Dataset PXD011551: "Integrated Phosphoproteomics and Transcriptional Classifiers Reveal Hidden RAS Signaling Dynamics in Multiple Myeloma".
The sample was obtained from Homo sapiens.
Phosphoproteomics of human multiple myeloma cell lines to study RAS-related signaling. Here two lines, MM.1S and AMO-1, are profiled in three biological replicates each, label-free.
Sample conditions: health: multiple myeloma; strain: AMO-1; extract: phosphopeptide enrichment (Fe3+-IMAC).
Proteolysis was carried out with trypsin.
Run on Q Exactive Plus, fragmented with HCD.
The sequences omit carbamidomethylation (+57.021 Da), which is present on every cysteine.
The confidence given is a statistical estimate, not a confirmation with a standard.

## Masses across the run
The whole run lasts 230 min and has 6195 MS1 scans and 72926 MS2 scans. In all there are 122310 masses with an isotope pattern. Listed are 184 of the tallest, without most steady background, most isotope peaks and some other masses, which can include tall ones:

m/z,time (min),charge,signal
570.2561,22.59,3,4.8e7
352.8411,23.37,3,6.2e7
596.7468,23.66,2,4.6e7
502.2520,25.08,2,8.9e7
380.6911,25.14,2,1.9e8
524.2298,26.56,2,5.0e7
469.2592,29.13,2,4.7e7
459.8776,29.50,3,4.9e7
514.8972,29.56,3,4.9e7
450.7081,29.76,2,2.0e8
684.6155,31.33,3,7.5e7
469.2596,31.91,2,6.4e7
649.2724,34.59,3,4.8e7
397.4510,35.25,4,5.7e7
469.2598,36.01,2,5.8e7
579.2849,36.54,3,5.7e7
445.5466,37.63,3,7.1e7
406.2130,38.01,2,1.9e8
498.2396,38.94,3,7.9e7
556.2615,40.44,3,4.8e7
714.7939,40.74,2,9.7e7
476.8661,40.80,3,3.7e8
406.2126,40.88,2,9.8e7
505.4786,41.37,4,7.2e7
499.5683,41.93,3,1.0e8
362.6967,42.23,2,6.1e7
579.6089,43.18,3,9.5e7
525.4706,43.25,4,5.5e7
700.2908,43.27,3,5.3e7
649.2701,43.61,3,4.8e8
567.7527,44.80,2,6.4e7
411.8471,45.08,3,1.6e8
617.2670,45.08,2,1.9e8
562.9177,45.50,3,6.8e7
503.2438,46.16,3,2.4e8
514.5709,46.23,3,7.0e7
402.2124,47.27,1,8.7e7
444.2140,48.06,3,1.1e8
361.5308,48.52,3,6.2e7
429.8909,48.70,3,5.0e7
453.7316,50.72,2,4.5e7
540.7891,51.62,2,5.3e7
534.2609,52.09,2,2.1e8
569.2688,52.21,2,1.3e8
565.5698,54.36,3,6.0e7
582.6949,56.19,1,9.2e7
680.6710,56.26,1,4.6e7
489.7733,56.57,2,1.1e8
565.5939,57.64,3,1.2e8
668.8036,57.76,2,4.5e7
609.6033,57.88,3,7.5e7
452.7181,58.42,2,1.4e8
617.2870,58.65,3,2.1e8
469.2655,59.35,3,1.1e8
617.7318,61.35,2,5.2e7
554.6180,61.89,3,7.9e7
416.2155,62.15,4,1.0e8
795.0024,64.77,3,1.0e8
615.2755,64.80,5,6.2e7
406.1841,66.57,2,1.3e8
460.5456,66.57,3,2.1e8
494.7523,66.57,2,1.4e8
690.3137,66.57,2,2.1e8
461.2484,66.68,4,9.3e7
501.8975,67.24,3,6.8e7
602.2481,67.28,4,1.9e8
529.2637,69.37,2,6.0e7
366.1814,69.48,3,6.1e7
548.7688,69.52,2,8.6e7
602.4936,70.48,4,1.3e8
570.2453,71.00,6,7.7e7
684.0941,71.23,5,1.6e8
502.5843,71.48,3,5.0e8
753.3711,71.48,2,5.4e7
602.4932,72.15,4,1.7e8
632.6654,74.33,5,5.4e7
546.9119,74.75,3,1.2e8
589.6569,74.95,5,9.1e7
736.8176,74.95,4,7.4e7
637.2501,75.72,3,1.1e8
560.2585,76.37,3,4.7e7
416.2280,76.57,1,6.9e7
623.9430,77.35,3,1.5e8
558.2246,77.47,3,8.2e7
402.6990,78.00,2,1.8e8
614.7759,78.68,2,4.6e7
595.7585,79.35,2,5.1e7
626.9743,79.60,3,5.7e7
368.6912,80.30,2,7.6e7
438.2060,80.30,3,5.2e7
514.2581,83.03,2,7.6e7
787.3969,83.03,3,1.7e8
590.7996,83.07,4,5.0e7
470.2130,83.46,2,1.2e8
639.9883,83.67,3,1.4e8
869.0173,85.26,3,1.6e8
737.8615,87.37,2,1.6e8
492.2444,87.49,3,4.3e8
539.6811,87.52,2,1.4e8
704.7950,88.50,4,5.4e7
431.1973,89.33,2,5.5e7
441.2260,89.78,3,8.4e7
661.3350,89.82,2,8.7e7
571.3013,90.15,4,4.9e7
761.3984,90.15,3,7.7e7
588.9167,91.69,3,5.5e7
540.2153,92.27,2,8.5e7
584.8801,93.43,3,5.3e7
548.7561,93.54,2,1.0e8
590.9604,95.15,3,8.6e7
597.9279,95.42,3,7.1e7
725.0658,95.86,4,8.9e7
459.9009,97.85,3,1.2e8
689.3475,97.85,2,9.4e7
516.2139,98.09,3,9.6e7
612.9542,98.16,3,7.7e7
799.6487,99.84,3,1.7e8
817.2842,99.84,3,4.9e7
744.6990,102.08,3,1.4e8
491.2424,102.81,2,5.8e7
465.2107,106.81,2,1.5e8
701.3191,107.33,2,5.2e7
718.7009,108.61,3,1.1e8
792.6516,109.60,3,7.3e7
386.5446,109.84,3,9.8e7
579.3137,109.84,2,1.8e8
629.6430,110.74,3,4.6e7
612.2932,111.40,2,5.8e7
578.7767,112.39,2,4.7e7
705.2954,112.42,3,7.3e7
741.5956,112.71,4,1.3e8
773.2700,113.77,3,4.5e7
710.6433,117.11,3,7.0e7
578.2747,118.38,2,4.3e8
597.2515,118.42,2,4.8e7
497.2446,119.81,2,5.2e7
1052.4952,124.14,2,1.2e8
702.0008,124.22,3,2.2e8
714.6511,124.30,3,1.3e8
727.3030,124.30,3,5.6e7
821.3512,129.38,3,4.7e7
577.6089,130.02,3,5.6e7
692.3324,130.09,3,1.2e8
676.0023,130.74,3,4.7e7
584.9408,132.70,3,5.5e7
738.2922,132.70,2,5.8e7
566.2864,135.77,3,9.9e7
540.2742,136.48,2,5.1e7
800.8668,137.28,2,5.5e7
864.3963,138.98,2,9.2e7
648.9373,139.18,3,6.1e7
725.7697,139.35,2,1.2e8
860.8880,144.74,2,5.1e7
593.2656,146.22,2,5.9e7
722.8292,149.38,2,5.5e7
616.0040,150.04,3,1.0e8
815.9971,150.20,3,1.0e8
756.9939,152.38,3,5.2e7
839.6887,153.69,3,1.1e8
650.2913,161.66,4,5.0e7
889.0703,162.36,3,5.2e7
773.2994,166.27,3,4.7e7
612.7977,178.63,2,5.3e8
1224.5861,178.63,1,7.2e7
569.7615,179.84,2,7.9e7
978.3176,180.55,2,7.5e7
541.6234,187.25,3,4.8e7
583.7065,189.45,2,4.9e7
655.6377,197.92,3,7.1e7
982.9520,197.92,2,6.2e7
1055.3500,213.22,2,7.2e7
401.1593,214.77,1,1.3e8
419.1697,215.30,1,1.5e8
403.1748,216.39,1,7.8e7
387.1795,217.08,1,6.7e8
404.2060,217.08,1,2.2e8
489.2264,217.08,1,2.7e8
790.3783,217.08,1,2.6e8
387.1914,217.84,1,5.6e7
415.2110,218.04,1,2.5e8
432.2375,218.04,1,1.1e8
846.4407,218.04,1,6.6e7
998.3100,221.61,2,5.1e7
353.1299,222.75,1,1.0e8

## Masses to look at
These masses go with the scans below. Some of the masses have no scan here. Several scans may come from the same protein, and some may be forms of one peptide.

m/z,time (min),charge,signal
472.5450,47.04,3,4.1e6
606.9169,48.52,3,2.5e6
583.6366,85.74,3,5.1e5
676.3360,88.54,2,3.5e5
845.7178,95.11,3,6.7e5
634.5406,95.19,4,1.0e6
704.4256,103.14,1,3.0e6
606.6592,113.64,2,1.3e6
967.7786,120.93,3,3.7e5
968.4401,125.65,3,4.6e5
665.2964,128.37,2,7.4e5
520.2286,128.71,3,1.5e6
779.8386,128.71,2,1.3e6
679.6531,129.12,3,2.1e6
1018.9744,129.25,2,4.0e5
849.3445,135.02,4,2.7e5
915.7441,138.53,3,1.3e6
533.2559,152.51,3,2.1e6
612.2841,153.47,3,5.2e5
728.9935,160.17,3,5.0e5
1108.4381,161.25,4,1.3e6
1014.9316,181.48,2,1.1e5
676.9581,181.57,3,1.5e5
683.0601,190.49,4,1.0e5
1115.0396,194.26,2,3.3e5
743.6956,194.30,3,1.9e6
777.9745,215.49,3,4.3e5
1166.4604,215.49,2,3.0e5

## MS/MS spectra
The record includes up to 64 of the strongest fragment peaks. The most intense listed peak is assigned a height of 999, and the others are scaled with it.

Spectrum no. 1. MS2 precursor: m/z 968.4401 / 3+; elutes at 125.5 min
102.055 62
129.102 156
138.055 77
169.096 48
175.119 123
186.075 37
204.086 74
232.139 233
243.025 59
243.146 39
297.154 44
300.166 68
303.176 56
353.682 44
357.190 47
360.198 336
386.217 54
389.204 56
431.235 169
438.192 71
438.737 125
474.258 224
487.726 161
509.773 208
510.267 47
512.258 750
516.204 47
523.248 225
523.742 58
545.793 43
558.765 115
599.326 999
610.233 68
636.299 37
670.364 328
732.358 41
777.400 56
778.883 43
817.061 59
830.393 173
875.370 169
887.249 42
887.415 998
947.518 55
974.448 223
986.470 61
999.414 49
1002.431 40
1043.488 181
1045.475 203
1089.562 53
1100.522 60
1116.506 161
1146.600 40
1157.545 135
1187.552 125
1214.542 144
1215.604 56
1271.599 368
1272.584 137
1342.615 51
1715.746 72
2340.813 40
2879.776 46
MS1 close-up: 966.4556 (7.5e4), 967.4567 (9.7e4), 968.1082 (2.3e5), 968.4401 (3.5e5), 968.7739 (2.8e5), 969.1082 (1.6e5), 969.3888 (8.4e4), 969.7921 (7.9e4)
ID: RSAAGS[Phospho]PPAVAAAGSGN[Deamidated]GAGGGGGVGCAPAAGAGR selected as M+1 (very likely)
Peak assignments: [(169.096, "internal PA"), (175.119, "y1+"), (232.139, "y2+"), (297.154, "internal PAAG"), (300.166, "y7++"), (303.176, "y3+"), (353.682, "b8-H3PO4++"), (360.198, "y4+"), (386.217, "b4+"), (389.204, "b9-H3PO4++"), (431.235, "y5+"), (438.192, "b9++"), (438.737, "b10-H3PO4++"), (474.258, "b11-H3PO4++"), (487.726, "b10++"), (509.773, "b12-H3PO4++"), (512.258, "b6-H3PO4+"), (523.248, "b11++"), (558.765, "b12++"), (599.326, "y7+"), (610.233, "b6+"), (636.299, "y16++"), (670.364, "y8+"), (777.400, "b9-H3PO4+"), (830.393, "y9+"), (875.370, "b9+"), (887.415, "y10+"), (974.448, "b10+"), (986.470, "y11+"), (1045.475, "b11+"), (1100.522, "y13+"), (1116.506, "b12+"), (1146.600, "b14-H3PO4+"), (1157.545, "y14+"), (1187.552, "b13+"), (1271.599, "y16+"), (1342.615, "y17+"), (1715.746, "y22+")]

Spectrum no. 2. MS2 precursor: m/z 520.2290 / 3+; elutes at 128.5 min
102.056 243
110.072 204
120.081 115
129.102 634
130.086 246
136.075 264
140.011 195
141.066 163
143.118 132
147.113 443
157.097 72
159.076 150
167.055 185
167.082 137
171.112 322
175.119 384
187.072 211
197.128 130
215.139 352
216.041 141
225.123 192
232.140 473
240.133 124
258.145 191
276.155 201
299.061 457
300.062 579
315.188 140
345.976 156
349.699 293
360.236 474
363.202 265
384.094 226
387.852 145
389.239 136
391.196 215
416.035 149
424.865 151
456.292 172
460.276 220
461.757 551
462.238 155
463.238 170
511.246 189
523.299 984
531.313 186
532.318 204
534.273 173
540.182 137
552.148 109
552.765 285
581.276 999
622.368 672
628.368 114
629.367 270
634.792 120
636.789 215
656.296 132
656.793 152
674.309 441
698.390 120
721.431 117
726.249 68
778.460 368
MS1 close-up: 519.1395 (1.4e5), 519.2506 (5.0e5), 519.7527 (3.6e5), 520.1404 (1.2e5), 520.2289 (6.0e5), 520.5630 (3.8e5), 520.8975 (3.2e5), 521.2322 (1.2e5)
ID: IGEGT[Phospho]Y[Phospho]GVVYKGR (near certain)
Peak assignments: [(102.056, "immonium E"), (136.075, "immonium Y"), (143.118, "a2+"), (171.112, "b2+"), (175.119, "y1+"), (216.041, "immonium Y(ph)"), (232.140, "y2+"), (360.236, "y3+"), (511.246, "y8++"), (523.299, "y4+"), (552.765, "y9-H3PO4++"), (581.276, "y10-H3PO4++"), (622.368, "y5+"), (674.309, "y12-H3PO4++"), (721.431, "y6+"), (778.460, "y7+")]

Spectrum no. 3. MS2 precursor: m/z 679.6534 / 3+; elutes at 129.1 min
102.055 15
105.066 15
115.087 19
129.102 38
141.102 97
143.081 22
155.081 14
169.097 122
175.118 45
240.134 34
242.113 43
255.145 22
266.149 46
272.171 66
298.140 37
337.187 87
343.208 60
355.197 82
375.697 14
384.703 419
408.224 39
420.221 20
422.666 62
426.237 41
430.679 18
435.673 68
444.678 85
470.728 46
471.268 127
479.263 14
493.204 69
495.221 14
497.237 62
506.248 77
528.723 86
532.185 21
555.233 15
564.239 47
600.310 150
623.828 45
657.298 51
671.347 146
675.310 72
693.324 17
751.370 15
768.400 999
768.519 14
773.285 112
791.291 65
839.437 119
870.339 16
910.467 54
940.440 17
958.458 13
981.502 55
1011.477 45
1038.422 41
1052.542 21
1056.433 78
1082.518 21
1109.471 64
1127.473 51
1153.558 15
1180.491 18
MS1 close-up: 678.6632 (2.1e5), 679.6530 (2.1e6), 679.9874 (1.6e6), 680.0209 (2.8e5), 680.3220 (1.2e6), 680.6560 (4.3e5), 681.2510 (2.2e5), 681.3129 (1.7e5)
ID: GPSPSS[Phospho]PTPPAAAAPAEQAPR (likely); else GPSPS[Phospho]SPTPPAAAAPAEQAPR (long shot); else GPSPSSPT[Phospho]PPAAAAPAEQAPR (long shot)
The doubt is over which residue is modified.
Peak assignments for the leading candidate: [(102.055, "immonium E"), (115.087, "internal AA-CO"), (141.102, "internal PA-CO"), (143.081, "internal AA"), (155.081, "b2+"), (169.097, "internal PA"), (175.118, "y1+"), (240.134, "internal PAA"), (242.113, "b3+"), (255.145, "y2-NH3+"), (266.149, "internal PPA"), (272.171, "y2+"), (298.140, "internal PAE"), (337.187, "internal PPAA"), (343.208, "y3+"), (375.697, "y7-H2O++"), (384.703, "y7++"), (408.224, "internal PPAAA"), (420.221, "y8++"), (471.268, "y4+"), (479.263, "internal PPAAAA"), (495.221, "b6-H3PO4+"), (497.237, "internal PAEQA"), (600.310, "y5+"), (623.828, "y13++"), (671.347, "y6+"), (693.324, "b8-H3PO4+"), (751.370, "y7-NH3+"), (768.400, "y7+"), (773.285, "b8-H2O+"), (791.291, "b8+"), (839.437, "y8+"), (870.339, "b9-H2O+"), (910.467, "y9+"), (958.458, "b11-H3PO4+"), (981.502, "y10+"), (1038.422, "b11-H2O+"), (1052.542, "y11+"), (1056.433, "b11+"), (1109.471, "b12-H2O+"), (1127.473, "b12+"), (1180.491, "b13-H2O+")]

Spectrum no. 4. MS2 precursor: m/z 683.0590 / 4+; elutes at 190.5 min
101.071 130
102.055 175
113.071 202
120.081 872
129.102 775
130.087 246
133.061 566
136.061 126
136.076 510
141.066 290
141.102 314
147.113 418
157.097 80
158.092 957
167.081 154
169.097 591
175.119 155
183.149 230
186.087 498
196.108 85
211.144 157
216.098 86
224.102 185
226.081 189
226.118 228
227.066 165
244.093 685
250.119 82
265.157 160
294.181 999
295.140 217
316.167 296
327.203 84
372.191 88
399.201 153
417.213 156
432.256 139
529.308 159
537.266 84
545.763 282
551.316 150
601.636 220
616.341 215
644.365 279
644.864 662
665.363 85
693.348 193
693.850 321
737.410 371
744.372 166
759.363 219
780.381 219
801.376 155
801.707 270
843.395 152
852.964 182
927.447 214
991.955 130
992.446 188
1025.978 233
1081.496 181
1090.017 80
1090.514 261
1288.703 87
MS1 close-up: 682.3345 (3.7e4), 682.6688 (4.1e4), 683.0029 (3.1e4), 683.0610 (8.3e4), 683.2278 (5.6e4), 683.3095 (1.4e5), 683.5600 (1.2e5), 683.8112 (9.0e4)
ID: NATS[Phospho]PQVQRPSFMDYFDKQDFK (very likely); else NAT[Phospho]SPQVQRPSFMDYFDKQDFK (long shot)
The doubt is over which residue is modified.
Peak assignments for the leading candidate: [(101.071, "immonium Q"), (120.081, "immonium F"), (129.102, "y1-H2O+"), (130.087, "y1-NH3+"), (136.076, "immonium Y"), (147.113, "y1+"), (158.092, "a2+"), (186.087, "b2+"), (294.181, "y2+"), (537.266, "y4+"), (545.763, "y8++"), (665.363, "y5+"), (759.363, "y18+++"), (780.381, "y6+"), (927.447, "y7+"), (1025.978, "y16++"), (1081.496, "y17-NH3++"), (1090.017, "y17++"), (1090.514, "y8+")]

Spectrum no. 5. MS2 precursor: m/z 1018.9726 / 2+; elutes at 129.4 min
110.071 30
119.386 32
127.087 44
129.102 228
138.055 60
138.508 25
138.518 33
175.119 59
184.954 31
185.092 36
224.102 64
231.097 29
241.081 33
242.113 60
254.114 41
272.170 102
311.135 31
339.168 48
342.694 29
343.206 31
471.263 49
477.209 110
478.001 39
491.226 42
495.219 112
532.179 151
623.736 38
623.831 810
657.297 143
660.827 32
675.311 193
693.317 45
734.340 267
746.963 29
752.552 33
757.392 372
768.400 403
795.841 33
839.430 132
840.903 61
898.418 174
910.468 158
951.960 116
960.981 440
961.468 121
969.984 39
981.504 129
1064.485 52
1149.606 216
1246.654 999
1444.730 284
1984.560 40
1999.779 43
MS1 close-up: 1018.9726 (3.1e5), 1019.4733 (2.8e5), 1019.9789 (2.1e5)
ID: GPSPSS[Phospho]PTPPAAAAPAEQAPR (very likely)
Peak assignments: [(127.087, "a2+"), (175.119, "y1+"), (185.092, "internal PS"), (224.102, "b3-H2O+"), (242.113, "b3+"), (272.170, "y2+"), (339.168, "b4+"), (343.206, "y3+"), (471.263, "y4+"), (495.219, "b6-H3PO4+"), (623.831, "y13++"), (693.317, "b8-H3PO4+"), (757.392, "y16-H3PO4++"), (768.400, "y7+"), (839.430, "y8+"), (840.903, "y17-H2O++"), (898.418, "y18++"), (910.468, "y9+"), (969.984, "precursor-H3PO4++"), (981.504, "y10+"), (1149.606, "y12+"), (1246.654, "y13+"), (1444.730, "y15+")]

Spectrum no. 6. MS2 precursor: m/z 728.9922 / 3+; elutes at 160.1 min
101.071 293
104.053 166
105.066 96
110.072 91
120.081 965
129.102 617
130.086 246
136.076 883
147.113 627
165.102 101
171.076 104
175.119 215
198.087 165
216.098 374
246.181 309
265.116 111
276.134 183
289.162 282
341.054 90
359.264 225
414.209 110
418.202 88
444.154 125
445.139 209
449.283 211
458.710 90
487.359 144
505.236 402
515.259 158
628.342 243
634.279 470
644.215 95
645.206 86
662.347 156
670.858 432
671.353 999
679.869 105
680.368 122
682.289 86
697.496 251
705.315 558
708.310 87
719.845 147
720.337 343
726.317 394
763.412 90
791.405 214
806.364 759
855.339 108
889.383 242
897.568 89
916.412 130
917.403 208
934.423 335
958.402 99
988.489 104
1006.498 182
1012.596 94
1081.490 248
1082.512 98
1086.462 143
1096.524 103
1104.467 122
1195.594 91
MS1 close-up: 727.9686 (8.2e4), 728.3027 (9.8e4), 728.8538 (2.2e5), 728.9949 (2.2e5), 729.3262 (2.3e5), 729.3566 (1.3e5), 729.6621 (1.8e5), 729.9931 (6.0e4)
ID: RSTS[Phospho]TLYSQFQTAESENR (toss-up); else RS[Phospho]TSTLYSQFQTAESENR (long shot); else RST[Phospho]STLYSQFQTAESENR (long shot); else RSTST[Phospho]LYSQFQTAESENR (long shot)
The doubt is over which residue is modified.
Peak assignments for the leading candidate: [(101.071, "immonium Q"), (120.081, "immonium F"), (136.076, "immonium Y"), (175.119, "y1+"), (198.087, "internal SQ-H2O"), (216.098, "internal SQ"), (276.134, "internal QF"), (289.162, "y2+"), (414.209, "b4-H3PO4+"), (418.202, "y3+"), (458.710, "y8-H2O++"), (505.236, "y4+"), (515.259, "b5-H3PO4+"), (628.342, "b6-H3PO4+"), (634.279, "y5+"), (705.315, "y6+"), (708.310, "b6-H2O+"), (726.317, "b6+"), (791.405, "b7-H3PO4+"), (806.364, "y7+"), (889.383, "b7+"), (916.412, "y8-H2O+"), (917.403, "y8-NH3+"), (934.423, "y8+"), (958.402, "b8-H2O+"), (1006.498, "b9-H3PO4+"), (1081.490, "y9+"), (1086.462, "b9-H2O+"), (1104.467, "b9+")]

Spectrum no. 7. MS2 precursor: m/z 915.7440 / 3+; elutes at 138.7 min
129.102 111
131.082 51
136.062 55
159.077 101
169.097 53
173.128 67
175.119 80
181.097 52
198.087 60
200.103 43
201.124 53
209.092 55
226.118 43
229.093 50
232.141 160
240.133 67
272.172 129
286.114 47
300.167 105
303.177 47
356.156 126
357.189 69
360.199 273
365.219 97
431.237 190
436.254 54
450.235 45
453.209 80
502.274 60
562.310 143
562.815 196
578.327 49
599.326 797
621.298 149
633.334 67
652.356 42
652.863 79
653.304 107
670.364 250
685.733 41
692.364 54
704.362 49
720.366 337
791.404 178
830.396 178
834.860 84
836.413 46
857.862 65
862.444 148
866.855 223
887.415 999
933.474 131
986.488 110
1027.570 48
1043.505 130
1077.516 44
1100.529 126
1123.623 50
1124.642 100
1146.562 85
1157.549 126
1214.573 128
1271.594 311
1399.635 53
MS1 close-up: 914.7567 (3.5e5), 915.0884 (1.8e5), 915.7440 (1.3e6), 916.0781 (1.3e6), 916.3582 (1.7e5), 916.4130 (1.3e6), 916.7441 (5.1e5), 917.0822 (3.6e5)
ID: SAAGS[Phospho]PPAVAAAGSGNGAGGGGGVGCAPAAGAGR (very likely)
Peak assignments: [(131.082, "a2+"), (159.077, "b2+"), (169.097, "internal PA"), (175.119, "y1+"), (200.103, "internal AAG"), (229.093, "internal GNG"), (232.141, "y2+"), (240.133, "internal APA"), (300.167, "y7++"), (303.177, "y3+"), (356.156, "b5-H3PO4+"), (360.199, "y4+"), (365.219, "internal PPAV"), (431.237, "y5+"), (436.254, "internal PPAVA"), (453.209, "b6-H3PO4+"), (502.274, "y6+"), (599.326, "y7+"), (621.298, "b8-H3PO4+"), (670.364, "y8+"), (720.366, "b9-H3PO4+"), (791.404, "b10-H3PO4+"), (830.396, "y9+"), (862.444, "b11-H3PO4+"), (887.415, "y10+"), (933.474, "b12-H3PO4+"), (986.488, "y11+"), (1043.505, "y12+"), (1100.529, "y13+"), (1157.549, "y14+"), (1214.573, "y15+"), (1271.594, "y16+")]

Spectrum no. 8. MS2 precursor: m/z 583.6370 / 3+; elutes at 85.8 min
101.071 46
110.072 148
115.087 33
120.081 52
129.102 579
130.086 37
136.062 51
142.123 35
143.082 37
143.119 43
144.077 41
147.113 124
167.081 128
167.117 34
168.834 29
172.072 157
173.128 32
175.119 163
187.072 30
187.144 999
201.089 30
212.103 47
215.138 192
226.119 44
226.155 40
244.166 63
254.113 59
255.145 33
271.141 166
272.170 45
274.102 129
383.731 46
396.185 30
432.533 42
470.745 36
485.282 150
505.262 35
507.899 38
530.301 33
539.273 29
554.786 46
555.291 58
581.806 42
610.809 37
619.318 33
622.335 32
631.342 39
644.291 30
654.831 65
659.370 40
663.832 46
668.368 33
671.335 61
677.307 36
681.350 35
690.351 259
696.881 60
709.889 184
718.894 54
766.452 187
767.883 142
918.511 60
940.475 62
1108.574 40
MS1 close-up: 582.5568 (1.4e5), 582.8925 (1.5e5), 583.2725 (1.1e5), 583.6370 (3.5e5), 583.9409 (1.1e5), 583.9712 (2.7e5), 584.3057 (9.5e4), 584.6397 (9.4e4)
ID: TLTGDVKTS[Phospho]PPRTAPK (likely); else TLTGDVKT[Phospho]SPPRTAPK (long shot)
The doubt is over which residue is modified.
Peak assignments for the leading candidate: [(129.102, "y1-H2O+"), (130.086, "y1-NH3+"), (147.113, "y1+"), (187.144, "a2+"), (215.138, "b2+"), (226.155, "y2-H2O+"), (244.166, "y2+"), (274.102, "internal TGD"), (383.731, "y7++"), (581.806, "y10++"), (622.335, "y11-H2O++"), (631.342, "y11++"), (668.368, "y13-H3PO4++"), (718.894, "y14-H3PO4++"), (766.452, "y7+"), (767.883, "y14++")]

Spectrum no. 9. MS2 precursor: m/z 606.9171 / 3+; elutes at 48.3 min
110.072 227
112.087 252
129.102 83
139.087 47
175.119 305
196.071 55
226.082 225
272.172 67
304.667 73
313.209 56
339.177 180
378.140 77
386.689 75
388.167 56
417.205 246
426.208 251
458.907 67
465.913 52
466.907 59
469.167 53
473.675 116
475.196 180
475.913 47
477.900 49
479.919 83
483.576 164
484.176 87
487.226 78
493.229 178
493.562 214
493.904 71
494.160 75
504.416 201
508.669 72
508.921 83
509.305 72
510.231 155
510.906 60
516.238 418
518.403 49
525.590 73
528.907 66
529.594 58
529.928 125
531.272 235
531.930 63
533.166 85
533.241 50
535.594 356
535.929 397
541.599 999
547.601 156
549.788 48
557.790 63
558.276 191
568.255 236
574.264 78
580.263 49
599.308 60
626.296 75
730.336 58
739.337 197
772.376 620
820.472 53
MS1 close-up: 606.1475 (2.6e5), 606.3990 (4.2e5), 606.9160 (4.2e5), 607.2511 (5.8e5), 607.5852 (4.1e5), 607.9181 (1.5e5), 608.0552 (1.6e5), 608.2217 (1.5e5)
ID: SSS[Phospho]PERRS[Phospho]PGSPVCR (toss-up); else S[Phospho]SSPERRS[Phospho]PGSPVCR (long shot); else SS[Phospho]SPERRS[Phospho]PGSPVCR (long shot)
The doubt is over which residue is modified.
Peak assignments for the leading candidate: [(112.087, "immonium R-NH3"), (175.119, "y1+"), (386.689, "y7++"), (475.196, "b8-H3PO4++"), (493.229, "y12+++"), (493.562, "y12+++ iso1"), (531.272, "y4+"), (574.264, "precursor-H3PO4+++"), (626.296, "y10++"), (730.336, "y12-H2O++"), (739.337, "y12++"), (772.376, "y7+")]

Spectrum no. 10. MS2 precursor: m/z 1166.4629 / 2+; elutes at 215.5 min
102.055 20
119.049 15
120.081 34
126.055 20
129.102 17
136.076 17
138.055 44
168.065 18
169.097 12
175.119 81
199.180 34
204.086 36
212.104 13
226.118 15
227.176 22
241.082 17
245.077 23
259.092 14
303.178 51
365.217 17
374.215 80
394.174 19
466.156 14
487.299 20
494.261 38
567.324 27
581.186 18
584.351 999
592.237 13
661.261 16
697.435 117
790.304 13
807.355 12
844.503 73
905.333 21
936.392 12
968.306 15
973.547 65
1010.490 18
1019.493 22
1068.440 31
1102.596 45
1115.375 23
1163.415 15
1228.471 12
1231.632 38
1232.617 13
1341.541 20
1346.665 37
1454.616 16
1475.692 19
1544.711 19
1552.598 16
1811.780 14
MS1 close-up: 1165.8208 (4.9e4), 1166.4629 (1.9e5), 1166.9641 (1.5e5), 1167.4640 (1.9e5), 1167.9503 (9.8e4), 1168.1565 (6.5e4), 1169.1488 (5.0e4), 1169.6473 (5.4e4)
ID: LLS[Phospho]S[Phospho]ES[Phospho]EDEEEFIPLAQR (near certain)
Peak assignments: [(102.055, "immonium E"), (120.081, "immonium F"), (175.119, "y1+"), (199.180, "a2+"), (227.176, "b2+"), (241.082, "internal EE-H2O"), (245.077, "internal ED"), (259.092, "internal EE"), (303.178, "y2+"), (374.215, "y3+"), (394.174, "b3+"), (487.299, "y4+"), (567.324, "y5-NH3+"), (584.351, "y5+"), (592.237, "b5-H3PO4+"), (697.435, "y6+"), (844.503, "y7+"), (973.547, "y8+"), (1102.596, "y9+"), (1231.632, "y10+"), (1346.665, "y11+"), (1475.692, "y12+"), (1544.711, "y13-H3PO4+")]

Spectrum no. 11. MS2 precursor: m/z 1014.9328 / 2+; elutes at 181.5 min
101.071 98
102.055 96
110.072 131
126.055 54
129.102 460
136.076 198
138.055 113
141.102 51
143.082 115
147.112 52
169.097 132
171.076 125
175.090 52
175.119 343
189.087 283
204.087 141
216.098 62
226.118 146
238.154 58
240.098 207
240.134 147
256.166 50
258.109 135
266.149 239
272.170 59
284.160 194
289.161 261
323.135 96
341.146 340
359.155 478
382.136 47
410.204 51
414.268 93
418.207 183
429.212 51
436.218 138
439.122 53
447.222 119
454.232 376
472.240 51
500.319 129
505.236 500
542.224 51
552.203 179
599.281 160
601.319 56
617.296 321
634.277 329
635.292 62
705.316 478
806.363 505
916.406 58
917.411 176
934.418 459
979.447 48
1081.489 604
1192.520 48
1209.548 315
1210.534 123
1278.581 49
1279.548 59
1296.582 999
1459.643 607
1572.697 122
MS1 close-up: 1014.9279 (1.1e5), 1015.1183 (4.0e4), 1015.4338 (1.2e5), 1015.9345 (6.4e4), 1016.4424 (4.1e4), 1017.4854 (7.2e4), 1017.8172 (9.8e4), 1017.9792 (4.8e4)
ID: STS[Phospho]TLYSQFQTAESENR (likely); else STST[Phospho]LYSQFQTAESENR (long shot)
The doubt is over which residue is modified.
Peak assignments for the leading candidate: [(101.071, "immonium Q"), (102.055, "immonium E"), (136.076, "immonium Y"), (171.076, "b2-H2O+"), (175.119, "y1+"), (189.087, "b2+"), (216.098, "internal SQ"), (258.109, "b3-H3PO4+"), (289.161, "y2+"), (359.155, "b4-H3PO4+"), (382.136, "internal S[Phospho]TL"), (418.207, "y3+"), (439.122, "b4-H2O+"), (472.240, "b5-H3PO4+"), (505.236, "y4+"), (552.203, "b5-H2O+"), (634.277, "y5+"), (705.316, "y6+"), (806.363, "y7+"), (916.406, "y8-H2O+"), (934.418, "y8+"), (1081.489, "y9+"), (1192.520, "y10-NH3+"), (1209.548, "y10+"), (1278.581, "y11-H2O+"), (1279.548, "y11-NH3+"), (1296.582, "y11+"), (1459.643, "y12+")]

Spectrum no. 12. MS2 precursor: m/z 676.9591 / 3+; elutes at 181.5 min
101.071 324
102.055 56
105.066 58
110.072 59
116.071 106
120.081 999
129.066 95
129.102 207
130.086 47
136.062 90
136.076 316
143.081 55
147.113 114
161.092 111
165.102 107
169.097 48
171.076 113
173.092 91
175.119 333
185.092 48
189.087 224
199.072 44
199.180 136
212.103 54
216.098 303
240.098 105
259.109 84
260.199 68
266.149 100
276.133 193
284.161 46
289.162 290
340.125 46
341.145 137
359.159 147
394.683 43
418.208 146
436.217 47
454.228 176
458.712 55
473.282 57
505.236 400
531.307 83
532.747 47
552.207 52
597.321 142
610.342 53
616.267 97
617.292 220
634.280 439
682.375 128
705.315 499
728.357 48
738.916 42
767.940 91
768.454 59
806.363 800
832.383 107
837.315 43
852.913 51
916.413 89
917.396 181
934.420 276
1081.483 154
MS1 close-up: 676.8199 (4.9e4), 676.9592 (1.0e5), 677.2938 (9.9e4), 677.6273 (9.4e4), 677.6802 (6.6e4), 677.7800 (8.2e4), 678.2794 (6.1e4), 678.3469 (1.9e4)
ID: STS[Phospho]TLYSQFQTAESENR (likely); else STST[Phospho]LYSQFQTAESENR (long shot); else STSTLYS[Phospho]QFQTAESENR (long shot)
The doubt is over which residue is modified.
Peak assignments for the leading candidate: [(101.071, "immonium Q"), (102.055, "immonium E"), (120.081, "immonium F"), (136.076, "immonium Y"), (161.092, "a2+"), (171.076, "b2-H2O+"), (173.092, "internal TA"), (175.119, "y1+"), (189.087, "b2+"), (216.098, "internal SQ"), (276.133, "internal QF"), (289.162, "y2+"), (359.159, "b4-H3PO4+"), (394.683, "y7-H2O++"), (418.208, "y3+"), (458.712, "y8-H2O++"), (505.236, "y4+"), (552.207, "b5-H2O+"), (616.267, "y5-H2O+"), (634.280, "y5+"), (705.315, "y6+"), (806.363, "y7+"), (916.413, "y8-H2O+"), (917.396, "y8-NH3+"), (934.420, "y8+"), (1081.483, "y9+")]

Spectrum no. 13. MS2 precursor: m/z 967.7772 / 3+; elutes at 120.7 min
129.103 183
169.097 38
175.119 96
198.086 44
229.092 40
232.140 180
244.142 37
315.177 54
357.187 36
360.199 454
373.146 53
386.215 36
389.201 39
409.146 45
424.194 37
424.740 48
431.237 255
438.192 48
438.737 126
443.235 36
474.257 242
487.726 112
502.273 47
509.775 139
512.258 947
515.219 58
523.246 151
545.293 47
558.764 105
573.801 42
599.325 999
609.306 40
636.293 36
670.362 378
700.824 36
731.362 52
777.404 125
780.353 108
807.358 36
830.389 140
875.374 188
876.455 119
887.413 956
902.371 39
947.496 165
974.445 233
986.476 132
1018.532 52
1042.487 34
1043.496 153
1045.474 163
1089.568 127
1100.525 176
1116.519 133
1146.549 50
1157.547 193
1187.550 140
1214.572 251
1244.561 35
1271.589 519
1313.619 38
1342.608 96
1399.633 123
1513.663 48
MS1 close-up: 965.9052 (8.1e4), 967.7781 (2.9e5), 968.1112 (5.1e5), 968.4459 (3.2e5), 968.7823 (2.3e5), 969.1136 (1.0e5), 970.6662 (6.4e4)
Compared with scan 7, the neutral mass is about 156.10 Da heavier. The peaks in common include scan 7's y9+, y10+, y11+, y12+, y13+, y14+, y15+ and y16+. Moved by the same mass: scan 7's b2+ to 315.177 (b3+ here).
ID: RSAAGS[Phospho]PPAVAAAGSGNGAGGGGGVGCAPAAGAGR (near certain)
Peak assignments: [(169.097, "internal PA"), (175.119, "y1+"), (229.092, "internal GNG"), (232.140, "y2+"), (244.142, "b2+"), (315.177, "b3+"), (360.199, "y4+"), (386.215, "b4+"), (389.201, "b9-H3PO4++"), (431.237, "y5+"), (438.192, "b9++"), (438.737, "b10-H3PO4++"), (443.235, "b5+"), (474.257, "b11-H3PO4++"), (487.726, "b10++"), (502.273, "y6+"), (509.775, "b12-H3PO4++"), (512.258, "b6-H3PO4+"), (523.246, "b11++"), (545.293, "b13-H3PO4++"), (558.764, "b12++"), (573.801, "b14-H3PO4++"), (599.325, "y7+"), (609.306, "b7-H3PO4+"), (636.293, "y16++"), (670.362, "y8+"), (731.362, "b18-H3PO4++"), (777.404, "b9-H3PO4+"), (780.353, "b18++"), (807.358, "b19-NH3++"), (830.389, "y9+"), (875.374, "b9+"), (887.413, "y10+"), (947.496, "b11-H3PO4+"), (974.445, "b10+"), (986.476, "y11+"), (1018.532, "b12-H3PO4+"), (1043.496, "y12+"), (1045.474, "b11+"), (1089.568, "b13-H3PO4+"), (1100.525, "y13+"), (1116.519, "b12+"), (1146.549, "y29++"), (1157.547, "y14+"), (1187.550, "b13+"), (1214.572, "y15+"), (1271.589, "y16+"), (1399.633, "y18+")]

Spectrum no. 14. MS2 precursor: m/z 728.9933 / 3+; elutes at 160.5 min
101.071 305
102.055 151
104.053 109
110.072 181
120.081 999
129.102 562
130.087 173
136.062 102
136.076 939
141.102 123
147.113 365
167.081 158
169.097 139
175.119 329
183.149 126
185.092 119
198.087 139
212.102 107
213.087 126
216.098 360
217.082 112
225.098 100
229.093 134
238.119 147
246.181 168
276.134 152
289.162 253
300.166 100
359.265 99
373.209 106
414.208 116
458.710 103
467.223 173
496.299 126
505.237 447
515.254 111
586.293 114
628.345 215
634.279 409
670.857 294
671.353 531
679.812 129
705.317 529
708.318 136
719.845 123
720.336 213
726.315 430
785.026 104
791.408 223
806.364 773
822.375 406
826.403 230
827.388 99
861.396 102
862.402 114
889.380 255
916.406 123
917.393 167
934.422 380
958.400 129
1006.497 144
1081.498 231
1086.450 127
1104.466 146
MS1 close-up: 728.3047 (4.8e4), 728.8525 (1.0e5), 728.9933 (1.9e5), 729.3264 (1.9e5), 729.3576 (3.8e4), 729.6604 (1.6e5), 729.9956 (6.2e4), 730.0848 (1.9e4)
ID: RSTS[Phospho]TLYSQFQTAESENR (toss-up); else RS[Phospho]TSTLYSQFQTAESENR (long shot); else RST[Phospho]STLYSQFQTAESENR (long shot); else RSTST[Phospho]LYSQFQTAESENR (long shot)
The doubt is over which residue is modified.
Peak assignments for the leading candidate: [(101.071, "immonium Q"), (102.055, "immonium E"), (120.081, "immonium F"), (136.076, "immonium Y"), (175.119, "y1+"), (198.087, "internal SQ-H2O"), (216.098, "internal SQ"), (217.082, "internal ES"), (276.134, "internal QF"), (289.162, "y2+"), (414.208, "b4-H3PO4+"), (458.710, "y8-H2O++"), (505.237, "y4+"), (515.254, "b5-H3PO4+"), (628.345, "b6-H3PO4+"), (634.279, "y5+"), (705.317, "y6+"), (726.315, "b6+"), (791.408, "b7-H3PO4+"), (806.364, "y7+"), (889.380, "b7+"), (916.406, "y8-H2O+"), (917.393, "y8-NH3+"), (934.422, "y8+"), (958.400, "b8-H2O+"), (1006.497, "b9-H3PO4+"), (1081.498, "y9+"), (1104.466, "b9+")]

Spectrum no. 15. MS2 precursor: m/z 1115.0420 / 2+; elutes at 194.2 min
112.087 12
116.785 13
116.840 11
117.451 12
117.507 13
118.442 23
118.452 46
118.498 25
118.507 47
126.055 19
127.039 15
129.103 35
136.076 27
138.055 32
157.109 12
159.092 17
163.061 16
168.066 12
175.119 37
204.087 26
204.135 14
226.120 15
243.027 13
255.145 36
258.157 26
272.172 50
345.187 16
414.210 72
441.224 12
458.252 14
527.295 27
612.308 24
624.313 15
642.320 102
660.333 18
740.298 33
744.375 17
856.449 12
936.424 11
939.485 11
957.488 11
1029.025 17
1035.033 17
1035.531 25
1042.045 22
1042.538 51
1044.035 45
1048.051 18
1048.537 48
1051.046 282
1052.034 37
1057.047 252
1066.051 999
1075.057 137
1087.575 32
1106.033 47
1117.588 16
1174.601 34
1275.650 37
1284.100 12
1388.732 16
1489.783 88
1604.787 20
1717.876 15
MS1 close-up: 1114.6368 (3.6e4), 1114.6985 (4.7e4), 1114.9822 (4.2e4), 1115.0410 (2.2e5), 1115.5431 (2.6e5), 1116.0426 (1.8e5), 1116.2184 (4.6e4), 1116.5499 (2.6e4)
ID: RTSS[Phospho]LDTITGPYLTGQWPR (very likely); else RTS[Phospho]SLDTITGPYLTGQWPR (long shot)
The doubt is over which residue is modified.
Peak assignments for the leading candidate: [(112.087, "immonium R-NH3"), (136.076, "immonium Y"), (157.109, "y1-H2O+"), (159.092, "immonium W"), (175.119, "y1+"), (255.145, "y2-NH3+"), (258.157, "b2+"), (272.172, "y2+"), (345.187, "b3+"), (414.210, "b4-H3PO4+"), (441.224, "y3-NH3+"), (458.252, "y3+"), (527.295, "b5-H3PO4+"), (642.320, "b6-H3PO4+"), (660.333, "internal PYLTGQ"), (740.298, "b6+"), (744.375, "y6+"), (856.449, "b8-H3PO4+"), (936.424, "b8-H2O+"), (1066.051, "precursor-H3PO4++"), (1106.033, "precursor-H2O++"), (1117.588, "y9+"), (1174.601, "y10+"), (1275.650, "y11+"), (1388.732, "y12+"), (1489.783, "y13+")]

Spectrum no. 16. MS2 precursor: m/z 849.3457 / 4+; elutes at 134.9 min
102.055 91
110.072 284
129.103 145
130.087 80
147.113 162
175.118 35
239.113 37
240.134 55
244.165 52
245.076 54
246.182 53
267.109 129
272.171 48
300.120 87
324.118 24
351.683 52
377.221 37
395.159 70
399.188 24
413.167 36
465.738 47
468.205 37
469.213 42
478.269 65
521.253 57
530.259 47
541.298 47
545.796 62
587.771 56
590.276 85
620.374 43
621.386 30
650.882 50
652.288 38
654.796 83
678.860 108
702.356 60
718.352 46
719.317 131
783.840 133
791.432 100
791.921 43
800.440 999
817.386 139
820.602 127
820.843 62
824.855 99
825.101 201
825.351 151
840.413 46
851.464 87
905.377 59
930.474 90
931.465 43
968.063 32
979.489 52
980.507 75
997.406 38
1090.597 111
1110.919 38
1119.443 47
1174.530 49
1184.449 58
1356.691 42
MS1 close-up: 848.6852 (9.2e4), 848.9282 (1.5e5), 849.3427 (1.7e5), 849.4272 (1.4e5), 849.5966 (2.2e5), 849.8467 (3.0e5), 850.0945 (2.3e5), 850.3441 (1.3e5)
ID: HEEQQRELEEEEENS[Phospho]DEDELDSHTMVK (near certain)
Peak assignments: [(102.055, "immonium E"), (110.072, "immonium H"), (129.103, "y1-H2O+"), (130.087, "y1-NH3+"), (147.113, "y1+"), (239.113, "a2+"), (246.182, "y2+"), (267.109, "b2+"), (351.683, "y6++"), (377.221, "y3+"), (465.738, "y8++"), (469.213, "b7++"), (478.269, "y4+"), (521.253, "y9-H2O++"), (530.259, "y9++"), (587.771, "y10++"), (590.276, "b9++"), (652.288, "y11++"), (654.796, "b10++"), (702.356, "y6+"), (719.317, "b11++"), (783.840, "b12++"), (817.386, "y7+"), (824.855, "precursor-H3PO4++++"), (825.101, "precursor-H3PO4++++ iso1"), (825.351, "precursor-H3PO4++++ iso2"), (905.377, "b14++"), (930.474, "y8+"), (997.406, "b16-H3PO4++"), (1110.919, "b17++"), (1119.443, "b18-H3PO4++"), (1174.530, "y10+")]

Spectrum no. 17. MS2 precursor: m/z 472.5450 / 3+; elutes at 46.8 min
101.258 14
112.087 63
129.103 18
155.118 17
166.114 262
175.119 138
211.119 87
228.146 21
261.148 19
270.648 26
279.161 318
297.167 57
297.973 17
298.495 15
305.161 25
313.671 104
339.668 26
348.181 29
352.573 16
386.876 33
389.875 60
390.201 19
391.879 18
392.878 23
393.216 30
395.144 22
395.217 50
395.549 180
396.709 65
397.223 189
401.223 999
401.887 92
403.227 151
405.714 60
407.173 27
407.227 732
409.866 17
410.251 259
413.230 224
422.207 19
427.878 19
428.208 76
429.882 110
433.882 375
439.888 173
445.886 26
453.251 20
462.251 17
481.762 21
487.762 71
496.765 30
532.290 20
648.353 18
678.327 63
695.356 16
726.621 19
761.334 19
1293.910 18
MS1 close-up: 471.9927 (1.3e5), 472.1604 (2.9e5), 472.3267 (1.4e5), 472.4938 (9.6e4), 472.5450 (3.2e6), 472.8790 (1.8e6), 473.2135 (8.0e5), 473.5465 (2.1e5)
ID: ARS[Phospho]LPSS[Phospho]PERR (very likely)
Peak assignments: [(112.087, "immonium R-NH3"), (166.114, "y2++"), (175.119, "y1+"), (211.119, "b2-NH3+"), (228.146, "b2+"), (270.648, "y4-NH3++"), (279.161, "y4++"), (297.167, "b3-H3PO4+"), (313.671, "y5-H3PO4++"), (395.144, "b3+"), (405.714, "y7-H3PO4++"), (410.251, "b4-H3PO4+"), (439.888, "precursor-H3PO4+++"), (761.334, "b7-H3PO4+")]

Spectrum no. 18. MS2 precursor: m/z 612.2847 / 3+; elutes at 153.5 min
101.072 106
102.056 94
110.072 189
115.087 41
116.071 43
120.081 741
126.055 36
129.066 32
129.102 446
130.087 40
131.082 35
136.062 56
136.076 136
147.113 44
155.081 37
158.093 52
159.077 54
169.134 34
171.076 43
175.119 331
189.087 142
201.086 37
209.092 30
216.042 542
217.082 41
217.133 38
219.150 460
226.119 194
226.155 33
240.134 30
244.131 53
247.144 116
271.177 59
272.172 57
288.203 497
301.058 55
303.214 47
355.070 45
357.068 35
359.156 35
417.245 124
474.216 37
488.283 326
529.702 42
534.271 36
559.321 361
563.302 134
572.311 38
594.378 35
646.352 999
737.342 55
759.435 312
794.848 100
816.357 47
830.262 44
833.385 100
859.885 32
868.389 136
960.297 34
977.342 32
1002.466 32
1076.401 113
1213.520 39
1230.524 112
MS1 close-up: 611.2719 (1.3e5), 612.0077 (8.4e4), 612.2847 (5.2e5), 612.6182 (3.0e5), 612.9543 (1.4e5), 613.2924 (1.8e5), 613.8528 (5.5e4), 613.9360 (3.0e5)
ID: VFDKDGNGY[Phospho]ISAAELR (near certain)
Peak assignments: [(102.056, "immonium E"), (120.081, "immonium F"), (131.082, "internal SA-CO"), (136.076, "immonium Y"), (158.093, "y1-NH3+"), (159.077, "internal SA"), (175.119, "y1+"), (201.086, "internal AE"), (216.042, "immonium Y(ph)"), (219.150, "a2+"), (244.131, "internal DK"), (247.144, "b2+"), (271.177, "y2-NH3+"), (288.203, "y2+"), (301.058, "internal GY[Phospho]"), (359.156, "internal DKD"), (417.245, "y3+"), (488.283, "y4+"), (529.702, "b9-H2O++"), (559.321, "y5+"), (646.352, "y6+"), (737.342, "y13++"), (759.435, "y7+"), (794.848, "y14++"), (816.357, "b8-NH3+"), (833.385, "b8+"), (859.885, "y15-NH3++"), (868.389, "y15++"), (1002.466, "y8+"), (1076.401, "b9+"), (1213.520, "y11-NH3+")]

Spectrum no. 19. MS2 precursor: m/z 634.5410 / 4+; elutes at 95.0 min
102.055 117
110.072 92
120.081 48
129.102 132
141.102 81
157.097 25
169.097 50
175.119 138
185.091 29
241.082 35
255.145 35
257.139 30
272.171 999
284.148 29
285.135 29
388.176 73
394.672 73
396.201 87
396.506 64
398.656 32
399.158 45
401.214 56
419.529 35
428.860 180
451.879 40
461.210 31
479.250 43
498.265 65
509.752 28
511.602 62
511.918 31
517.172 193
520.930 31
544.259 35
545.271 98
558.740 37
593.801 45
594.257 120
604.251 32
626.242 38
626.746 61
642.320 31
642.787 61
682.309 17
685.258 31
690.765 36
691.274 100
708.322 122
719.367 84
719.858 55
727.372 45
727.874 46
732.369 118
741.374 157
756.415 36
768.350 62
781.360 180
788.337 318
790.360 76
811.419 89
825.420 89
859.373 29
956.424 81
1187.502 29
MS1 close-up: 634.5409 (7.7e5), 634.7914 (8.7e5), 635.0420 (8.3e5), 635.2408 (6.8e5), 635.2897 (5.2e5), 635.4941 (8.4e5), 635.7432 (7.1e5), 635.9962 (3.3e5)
ID: ACRPPGS[Phospho]PGRAPPPTPAPSGCDPR (near certain)
Peak assignments: [(141.102, "internal AP-CO"), (157.097, "internal PS-CO"), (169.097, "internal AP"), (175.119, "y1+"), (185.091, "internal PS"), (255.145, "y2-NH3+"), (272.171, "y2+"), (388.176, "b3+"), (394.672, "y7++"), (396.506, "b11+++"), (428.860, "b12+++"), (461.210, "b13+++"), (509.752, "b10-H3PO4++"), (517.172, "internal PSGCD"), (545.271, "b11-H3PO4++"), (558.740, "b10++"), (593.801, "b12-H3PO4++"), (594.257, "b11++"), (604.251, "y5+"), (642.320, "b13-H3PO4++"), (642.787, "b12++"), (682.309, "b13-H2O++"), (691.274, "y6+"), (708.322, "b7-H3PO4+"), (741.374, "b15-H3PO4++"), (781.360, "b15-H2O++"), (788.337, "y7+"), (790.360, "b15++"), (825.420, "b17-H3PO4++"), (859.373, "y8+"), (956.424, "y9+"), (1187.502, "b11+")]

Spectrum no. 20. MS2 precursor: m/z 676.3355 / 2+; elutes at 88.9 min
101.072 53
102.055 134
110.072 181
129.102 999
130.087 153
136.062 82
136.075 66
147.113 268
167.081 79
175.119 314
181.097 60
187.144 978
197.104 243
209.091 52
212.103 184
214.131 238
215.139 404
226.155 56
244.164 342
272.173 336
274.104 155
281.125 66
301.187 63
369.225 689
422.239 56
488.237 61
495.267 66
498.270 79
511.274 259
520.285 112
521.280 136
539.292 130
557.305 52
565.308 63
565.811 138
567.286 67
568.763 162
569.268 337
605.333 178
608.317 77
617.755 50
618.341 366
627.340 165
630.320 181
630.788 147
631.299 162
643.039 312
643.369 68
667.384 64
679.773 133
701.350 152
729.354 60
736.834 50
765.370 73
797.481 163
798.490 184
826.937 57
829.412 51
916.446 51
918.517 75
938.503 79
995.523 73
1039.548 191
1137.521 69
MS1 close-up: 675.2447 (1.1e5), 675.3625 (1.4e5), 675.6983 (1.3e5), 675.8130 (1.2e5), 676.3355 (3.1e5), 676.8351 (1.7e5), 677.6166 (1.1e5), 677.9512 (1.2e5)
ID: TLTGDVKTS[Phospho]PPR (very likely); else TLTGDVKT[Phospho]SPPR (long shot)
The doubt is over which residue is modified.
Peak assignments for the leading candidate: [(175.119, "y1+"), (187.144, "a2+"), (215.139, "b2+"), (272.173, "y2+"), (274.104, "internal TGD"), (369.225, "y3+"), (488.237, "b5+"), (520.285, "y10-H3PO4++"), (539.292, "y5-H3PO4+"), (569.268, "y10++"), (627.340, "precursor-H3PO4++"), (667.384, "y6-H3PO4+"), (765.370, "y6+"), (938.503, "y9-H3PO4+"), (1039.548, "y10-H3PO4+"), (1137.521, "y10+")]

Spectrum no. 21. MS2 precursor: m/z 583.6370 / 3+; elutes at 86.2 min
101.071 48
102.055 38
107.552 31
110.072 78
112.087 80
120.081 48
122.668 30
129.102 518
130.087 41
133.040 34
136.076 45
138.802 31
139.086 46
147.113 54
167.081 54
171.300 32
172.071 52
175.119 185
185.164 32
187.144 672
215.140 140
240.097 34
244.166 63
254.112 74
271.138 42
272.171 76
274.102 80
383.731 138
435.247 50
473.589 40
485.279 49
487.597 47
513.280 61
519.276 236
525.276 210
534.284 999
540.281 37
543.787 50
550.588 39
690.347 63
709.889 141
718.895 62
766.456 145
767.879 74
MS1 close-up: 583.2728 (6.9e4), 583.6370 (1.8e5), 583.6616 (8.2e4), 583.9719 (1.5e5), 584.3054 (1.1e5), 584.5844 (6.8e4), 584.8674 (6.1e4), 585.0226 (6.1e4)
Against scan 20, the neutral mass is about 397.23 Da heavier. The peaks in common include that scan's b2+. Shifted by that mass, divided by the ion's charge: scan 20's y3+ to 766.456 (y7+ here), y10++ to 767.879 (y14++ here).
ID: TLTGDVKTS[Phospho]PPRTAPK (likely); else TLTGDVKT[Phospho]SPPRTAPK (long shot); else TLT[Phospho]GDVKTSPPRTAPK (long shot)
The doubt is over which residue is modified.
Peak assignments for the leading candidate: [(112.087, "immonium R-NH3"), (129.102, "y1-H2O+"), (130.087, "y1-NH3+"), (147.113, "y1+"), (187.144, "a2+"), (215.140, "b2+"), (244.166, "y2+"), (274.102, "internal TGD"), (383.731, "y7++"), (718.895, "y14-H3PO4++"), (766.456, "y7+"), (767.879, "y14++")]

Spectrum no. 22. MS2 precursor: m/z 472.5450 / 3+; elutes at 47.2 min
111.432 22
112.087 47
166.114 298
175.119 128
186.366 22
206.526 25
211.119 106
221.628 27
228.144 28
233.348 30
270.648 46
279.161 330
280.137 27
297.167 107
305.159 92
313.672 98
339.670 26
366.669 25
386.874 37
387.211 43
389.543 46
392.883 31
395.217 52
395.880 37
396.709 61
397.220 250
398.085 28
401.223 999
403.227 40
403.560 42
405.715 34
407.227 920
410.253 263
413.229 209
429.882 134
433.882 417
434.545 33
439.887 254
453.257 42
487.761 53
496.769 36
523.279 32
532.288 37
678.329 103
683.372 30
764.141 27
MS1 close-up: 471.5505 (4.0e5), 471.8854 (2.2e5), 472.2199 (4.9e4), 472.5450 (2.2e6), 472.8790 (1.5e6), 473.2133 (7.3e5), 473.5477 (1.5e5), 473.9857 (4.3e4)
The same precursor as scan 17 and at about the same time. Recurring here: scan 17's b2+, y1+, y2++ and y4++.
ID: ARS[Phospho]LPSS[Phospho]PERR (very likely)
Peak assignments: [(112.087, "immonium R-NH3"), (166.114, "y2++"), (175.119, "y1+"), (211.119, "b2-NH3+"), (221.628, "y3-H2O++"), (228.144, "b2+"), (270.648, "y4-NH3++"), (279.161, "y4++"), (297.167, "b3-H3PO4+"), (313.672, "y5-H3PO4++"), (405.715, "y7-H3PO4++"), (410.253, "b4-H3PO4+"), (439.887, "precursor-H3PO4+++")]

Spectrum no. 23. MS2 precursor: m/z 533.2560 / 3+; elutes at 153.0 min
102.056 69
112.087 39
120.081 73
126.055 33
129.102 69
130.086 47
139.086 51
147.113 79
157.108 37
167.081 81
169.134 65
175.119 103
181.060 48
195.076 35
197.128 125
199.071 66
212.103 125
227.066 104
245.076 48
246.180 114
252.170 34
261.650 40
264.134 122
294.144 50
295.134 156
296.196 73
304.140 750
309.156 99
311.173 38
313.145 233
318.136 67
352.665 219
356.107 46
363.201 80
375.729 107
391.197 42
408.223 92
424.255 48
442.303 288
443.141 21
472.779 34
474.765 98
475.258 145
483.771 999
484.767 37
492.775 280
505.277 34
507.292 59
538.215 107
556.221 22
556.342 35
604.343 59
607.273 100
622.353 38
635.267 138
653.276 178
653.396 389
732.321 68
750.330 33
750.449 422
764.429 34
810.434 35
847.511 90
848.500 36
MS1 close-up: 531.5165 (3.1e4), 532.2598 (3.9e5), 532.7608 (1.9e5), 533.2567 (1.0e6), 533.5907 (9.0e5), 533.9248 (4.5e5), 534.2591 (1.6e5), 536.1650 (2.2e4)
ID: EDEIS[Phospho]PPPPNPVVK (near certain)
Peak assignments: [(102.056, "a1+"), (129.102, "y1-H2O+"), (130.086, "y1-NH3+"), (147.113, "y1+"), (227.066, "b2-H2O+"), (245.076, "b2+"), (246.180, "y2+"), (296.196, "internal PVV"), (309.156, "internal PPN"), (311.173, "internal NPV"), (356.107, "b3-H2O+"), (375.729, "y7++"), (408.223, "internal PNPV"), (424.255, "y8++"), (442.303, "y4+"), (472.779, "y9++"), (505.277, "internal PPNPV"), (507.292, "y10-H3PO4++"), (556.221, "b5-H3PO4+"), (556.342, "y5+"), (604.343, "internal PPNPVV"), (653.276, "b6-H3PO4+"), (653.396, "y6+"), (750.330, "b7-H3PO4+"), (750.449, "y7+"), (847.511, "y8+")]

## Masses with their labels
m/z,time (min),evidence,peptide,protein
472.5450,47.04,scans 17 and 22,ARS[Phospho]LPSS[Phospho]PERR,PPP1R3D
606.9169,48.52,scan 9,SSS[Phospho]PERRS[Phospho]PGSPVCR (site uncertain),GLCCI1
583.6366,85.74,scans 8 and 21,TLTGDVKTS[Phospho]PPRTAPK (site uncertain),AKTIP
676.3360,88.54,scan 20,TLTGDVKTS[Phospho]PPR (site uncertain),AKTIP
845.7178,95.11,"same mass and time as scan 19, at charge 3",ACRPPGS[Phospho]PGRAPPPTPAPSGCDPR,PPP1R3D
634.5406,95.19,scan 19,ACRPPGS[Phospho]PGRAPPPTPAPSGCDPR,PPP1R3D
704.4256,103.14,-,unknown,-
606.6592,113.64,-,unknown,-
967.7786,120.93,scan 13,RSAAGS[Phospho]PPAVAAAGSGNGAGGGGGVGCAPAAGAGR,GLCCI1
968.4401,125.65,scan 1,RSAAGS[Phospho]PPAVAAAGSGN[Deamidated]GAGGGGGVGCAPAAGAGR selected as M+1,GLCCI1
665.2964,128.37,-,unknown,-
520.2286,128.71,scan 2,IGEGT[Phospho]Y[Phospho]GVVYKGR,CDK1
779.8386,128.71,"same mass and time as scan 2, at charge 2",IGEGT[Phospho]Y[Phospho]GVVYKGR,CDK1
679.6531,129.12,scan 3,GPSPSS[Phospho]PTPPAAAAPAEQAPR (site uncertain),GLCCI1
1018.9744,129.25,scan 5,GPSPSS[Phospho]PTPPAAAAPAEQAPR,GLCCI1
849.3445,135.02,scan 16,HEEQQRELEEEEENS[Phospho]DEDELDSHTMVK,STK3
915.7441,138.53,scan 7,SAAGS[Phospho]PPAVAAAGSGNGAGGGGGVGCAPAAGAGR,GLCCI1
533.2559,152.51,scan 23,EDEIS[Phospho]PPPPNPVVK,PRKAR1A
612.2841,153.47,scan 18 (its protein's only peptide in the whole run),VFDKDGNGY[Phospho]ISAAELR,CALM1 (rests on one peptide)
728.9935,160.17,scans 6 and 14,RSTS[Phospho]TLYSQFQTAESENR (site uncertain),SBF1
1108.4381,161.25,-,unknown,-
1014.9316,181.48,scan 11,STS[Phospho]TLYSQFQTAESENR (site uncertain),SBF1
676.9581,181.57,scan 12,STS[Phospho]TLYSQFQTAESENR (site uncertain),SBF1
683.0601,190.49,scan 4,NATS[Phospho]PQVQRPSFMDYFDKQDFK (site uncertain),STK3
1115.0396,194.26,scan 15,RTSS[Phospho]LDTITGPYLTGQWPR (site uncertain),GLCCI1
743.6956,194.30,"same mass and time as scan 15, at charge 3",RTSS[Phospho]LDTITGPYLTGQWPR (site uncertain),GLCCI1
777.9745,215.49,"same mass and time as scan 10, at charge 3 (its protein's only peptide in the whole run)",LLS[Phospho]S[Phospho]ES[Phospho]EDEEEFIPLAQR,EME1 (rests on one peptide)
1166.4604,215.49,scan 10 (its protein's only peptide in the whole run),LLS[Phospho]S[Phospho]ES[Phospho]EDEEEFIPLAQR,EME1 (rests on one peptide)

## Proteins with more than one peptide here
- Scans 1, 3, 5, 7, 9, 13 and 15: 5 peptides of Glucocorticoid-induced transcript 1 protein (GLCCI1, Q86VQ1). These scans cover residues 25-59, 103-123, 138-152 and 169-187 of its 547 residues.
- Scans 4 and 16: 2 peptides of Serine/threonine-protein kinase 3 (STK3, Q13188). These scans cover residues 302-328 and 382-403 of its 491 residues.
- Scans 6, 11, 12 and 14: 2 peptides of Myotubularin-related protein 5 (SBF1, O95248). These scans cover residues 1746-1763 of its 1868 residues.
- Scans 8, 20 and 21: 2 peptides of AKT-interacting protein (AKTIP, Q9H8T0). These scans cover residues 22-37 of its 292 residues.
- Scans 17, 19 and 22: 2 peptides of Protein phosphatase 1 regulatory subunit 3D (PPP1R3D, O95685). These scans cover residues 40-63 and 72-82 of its 299 residues.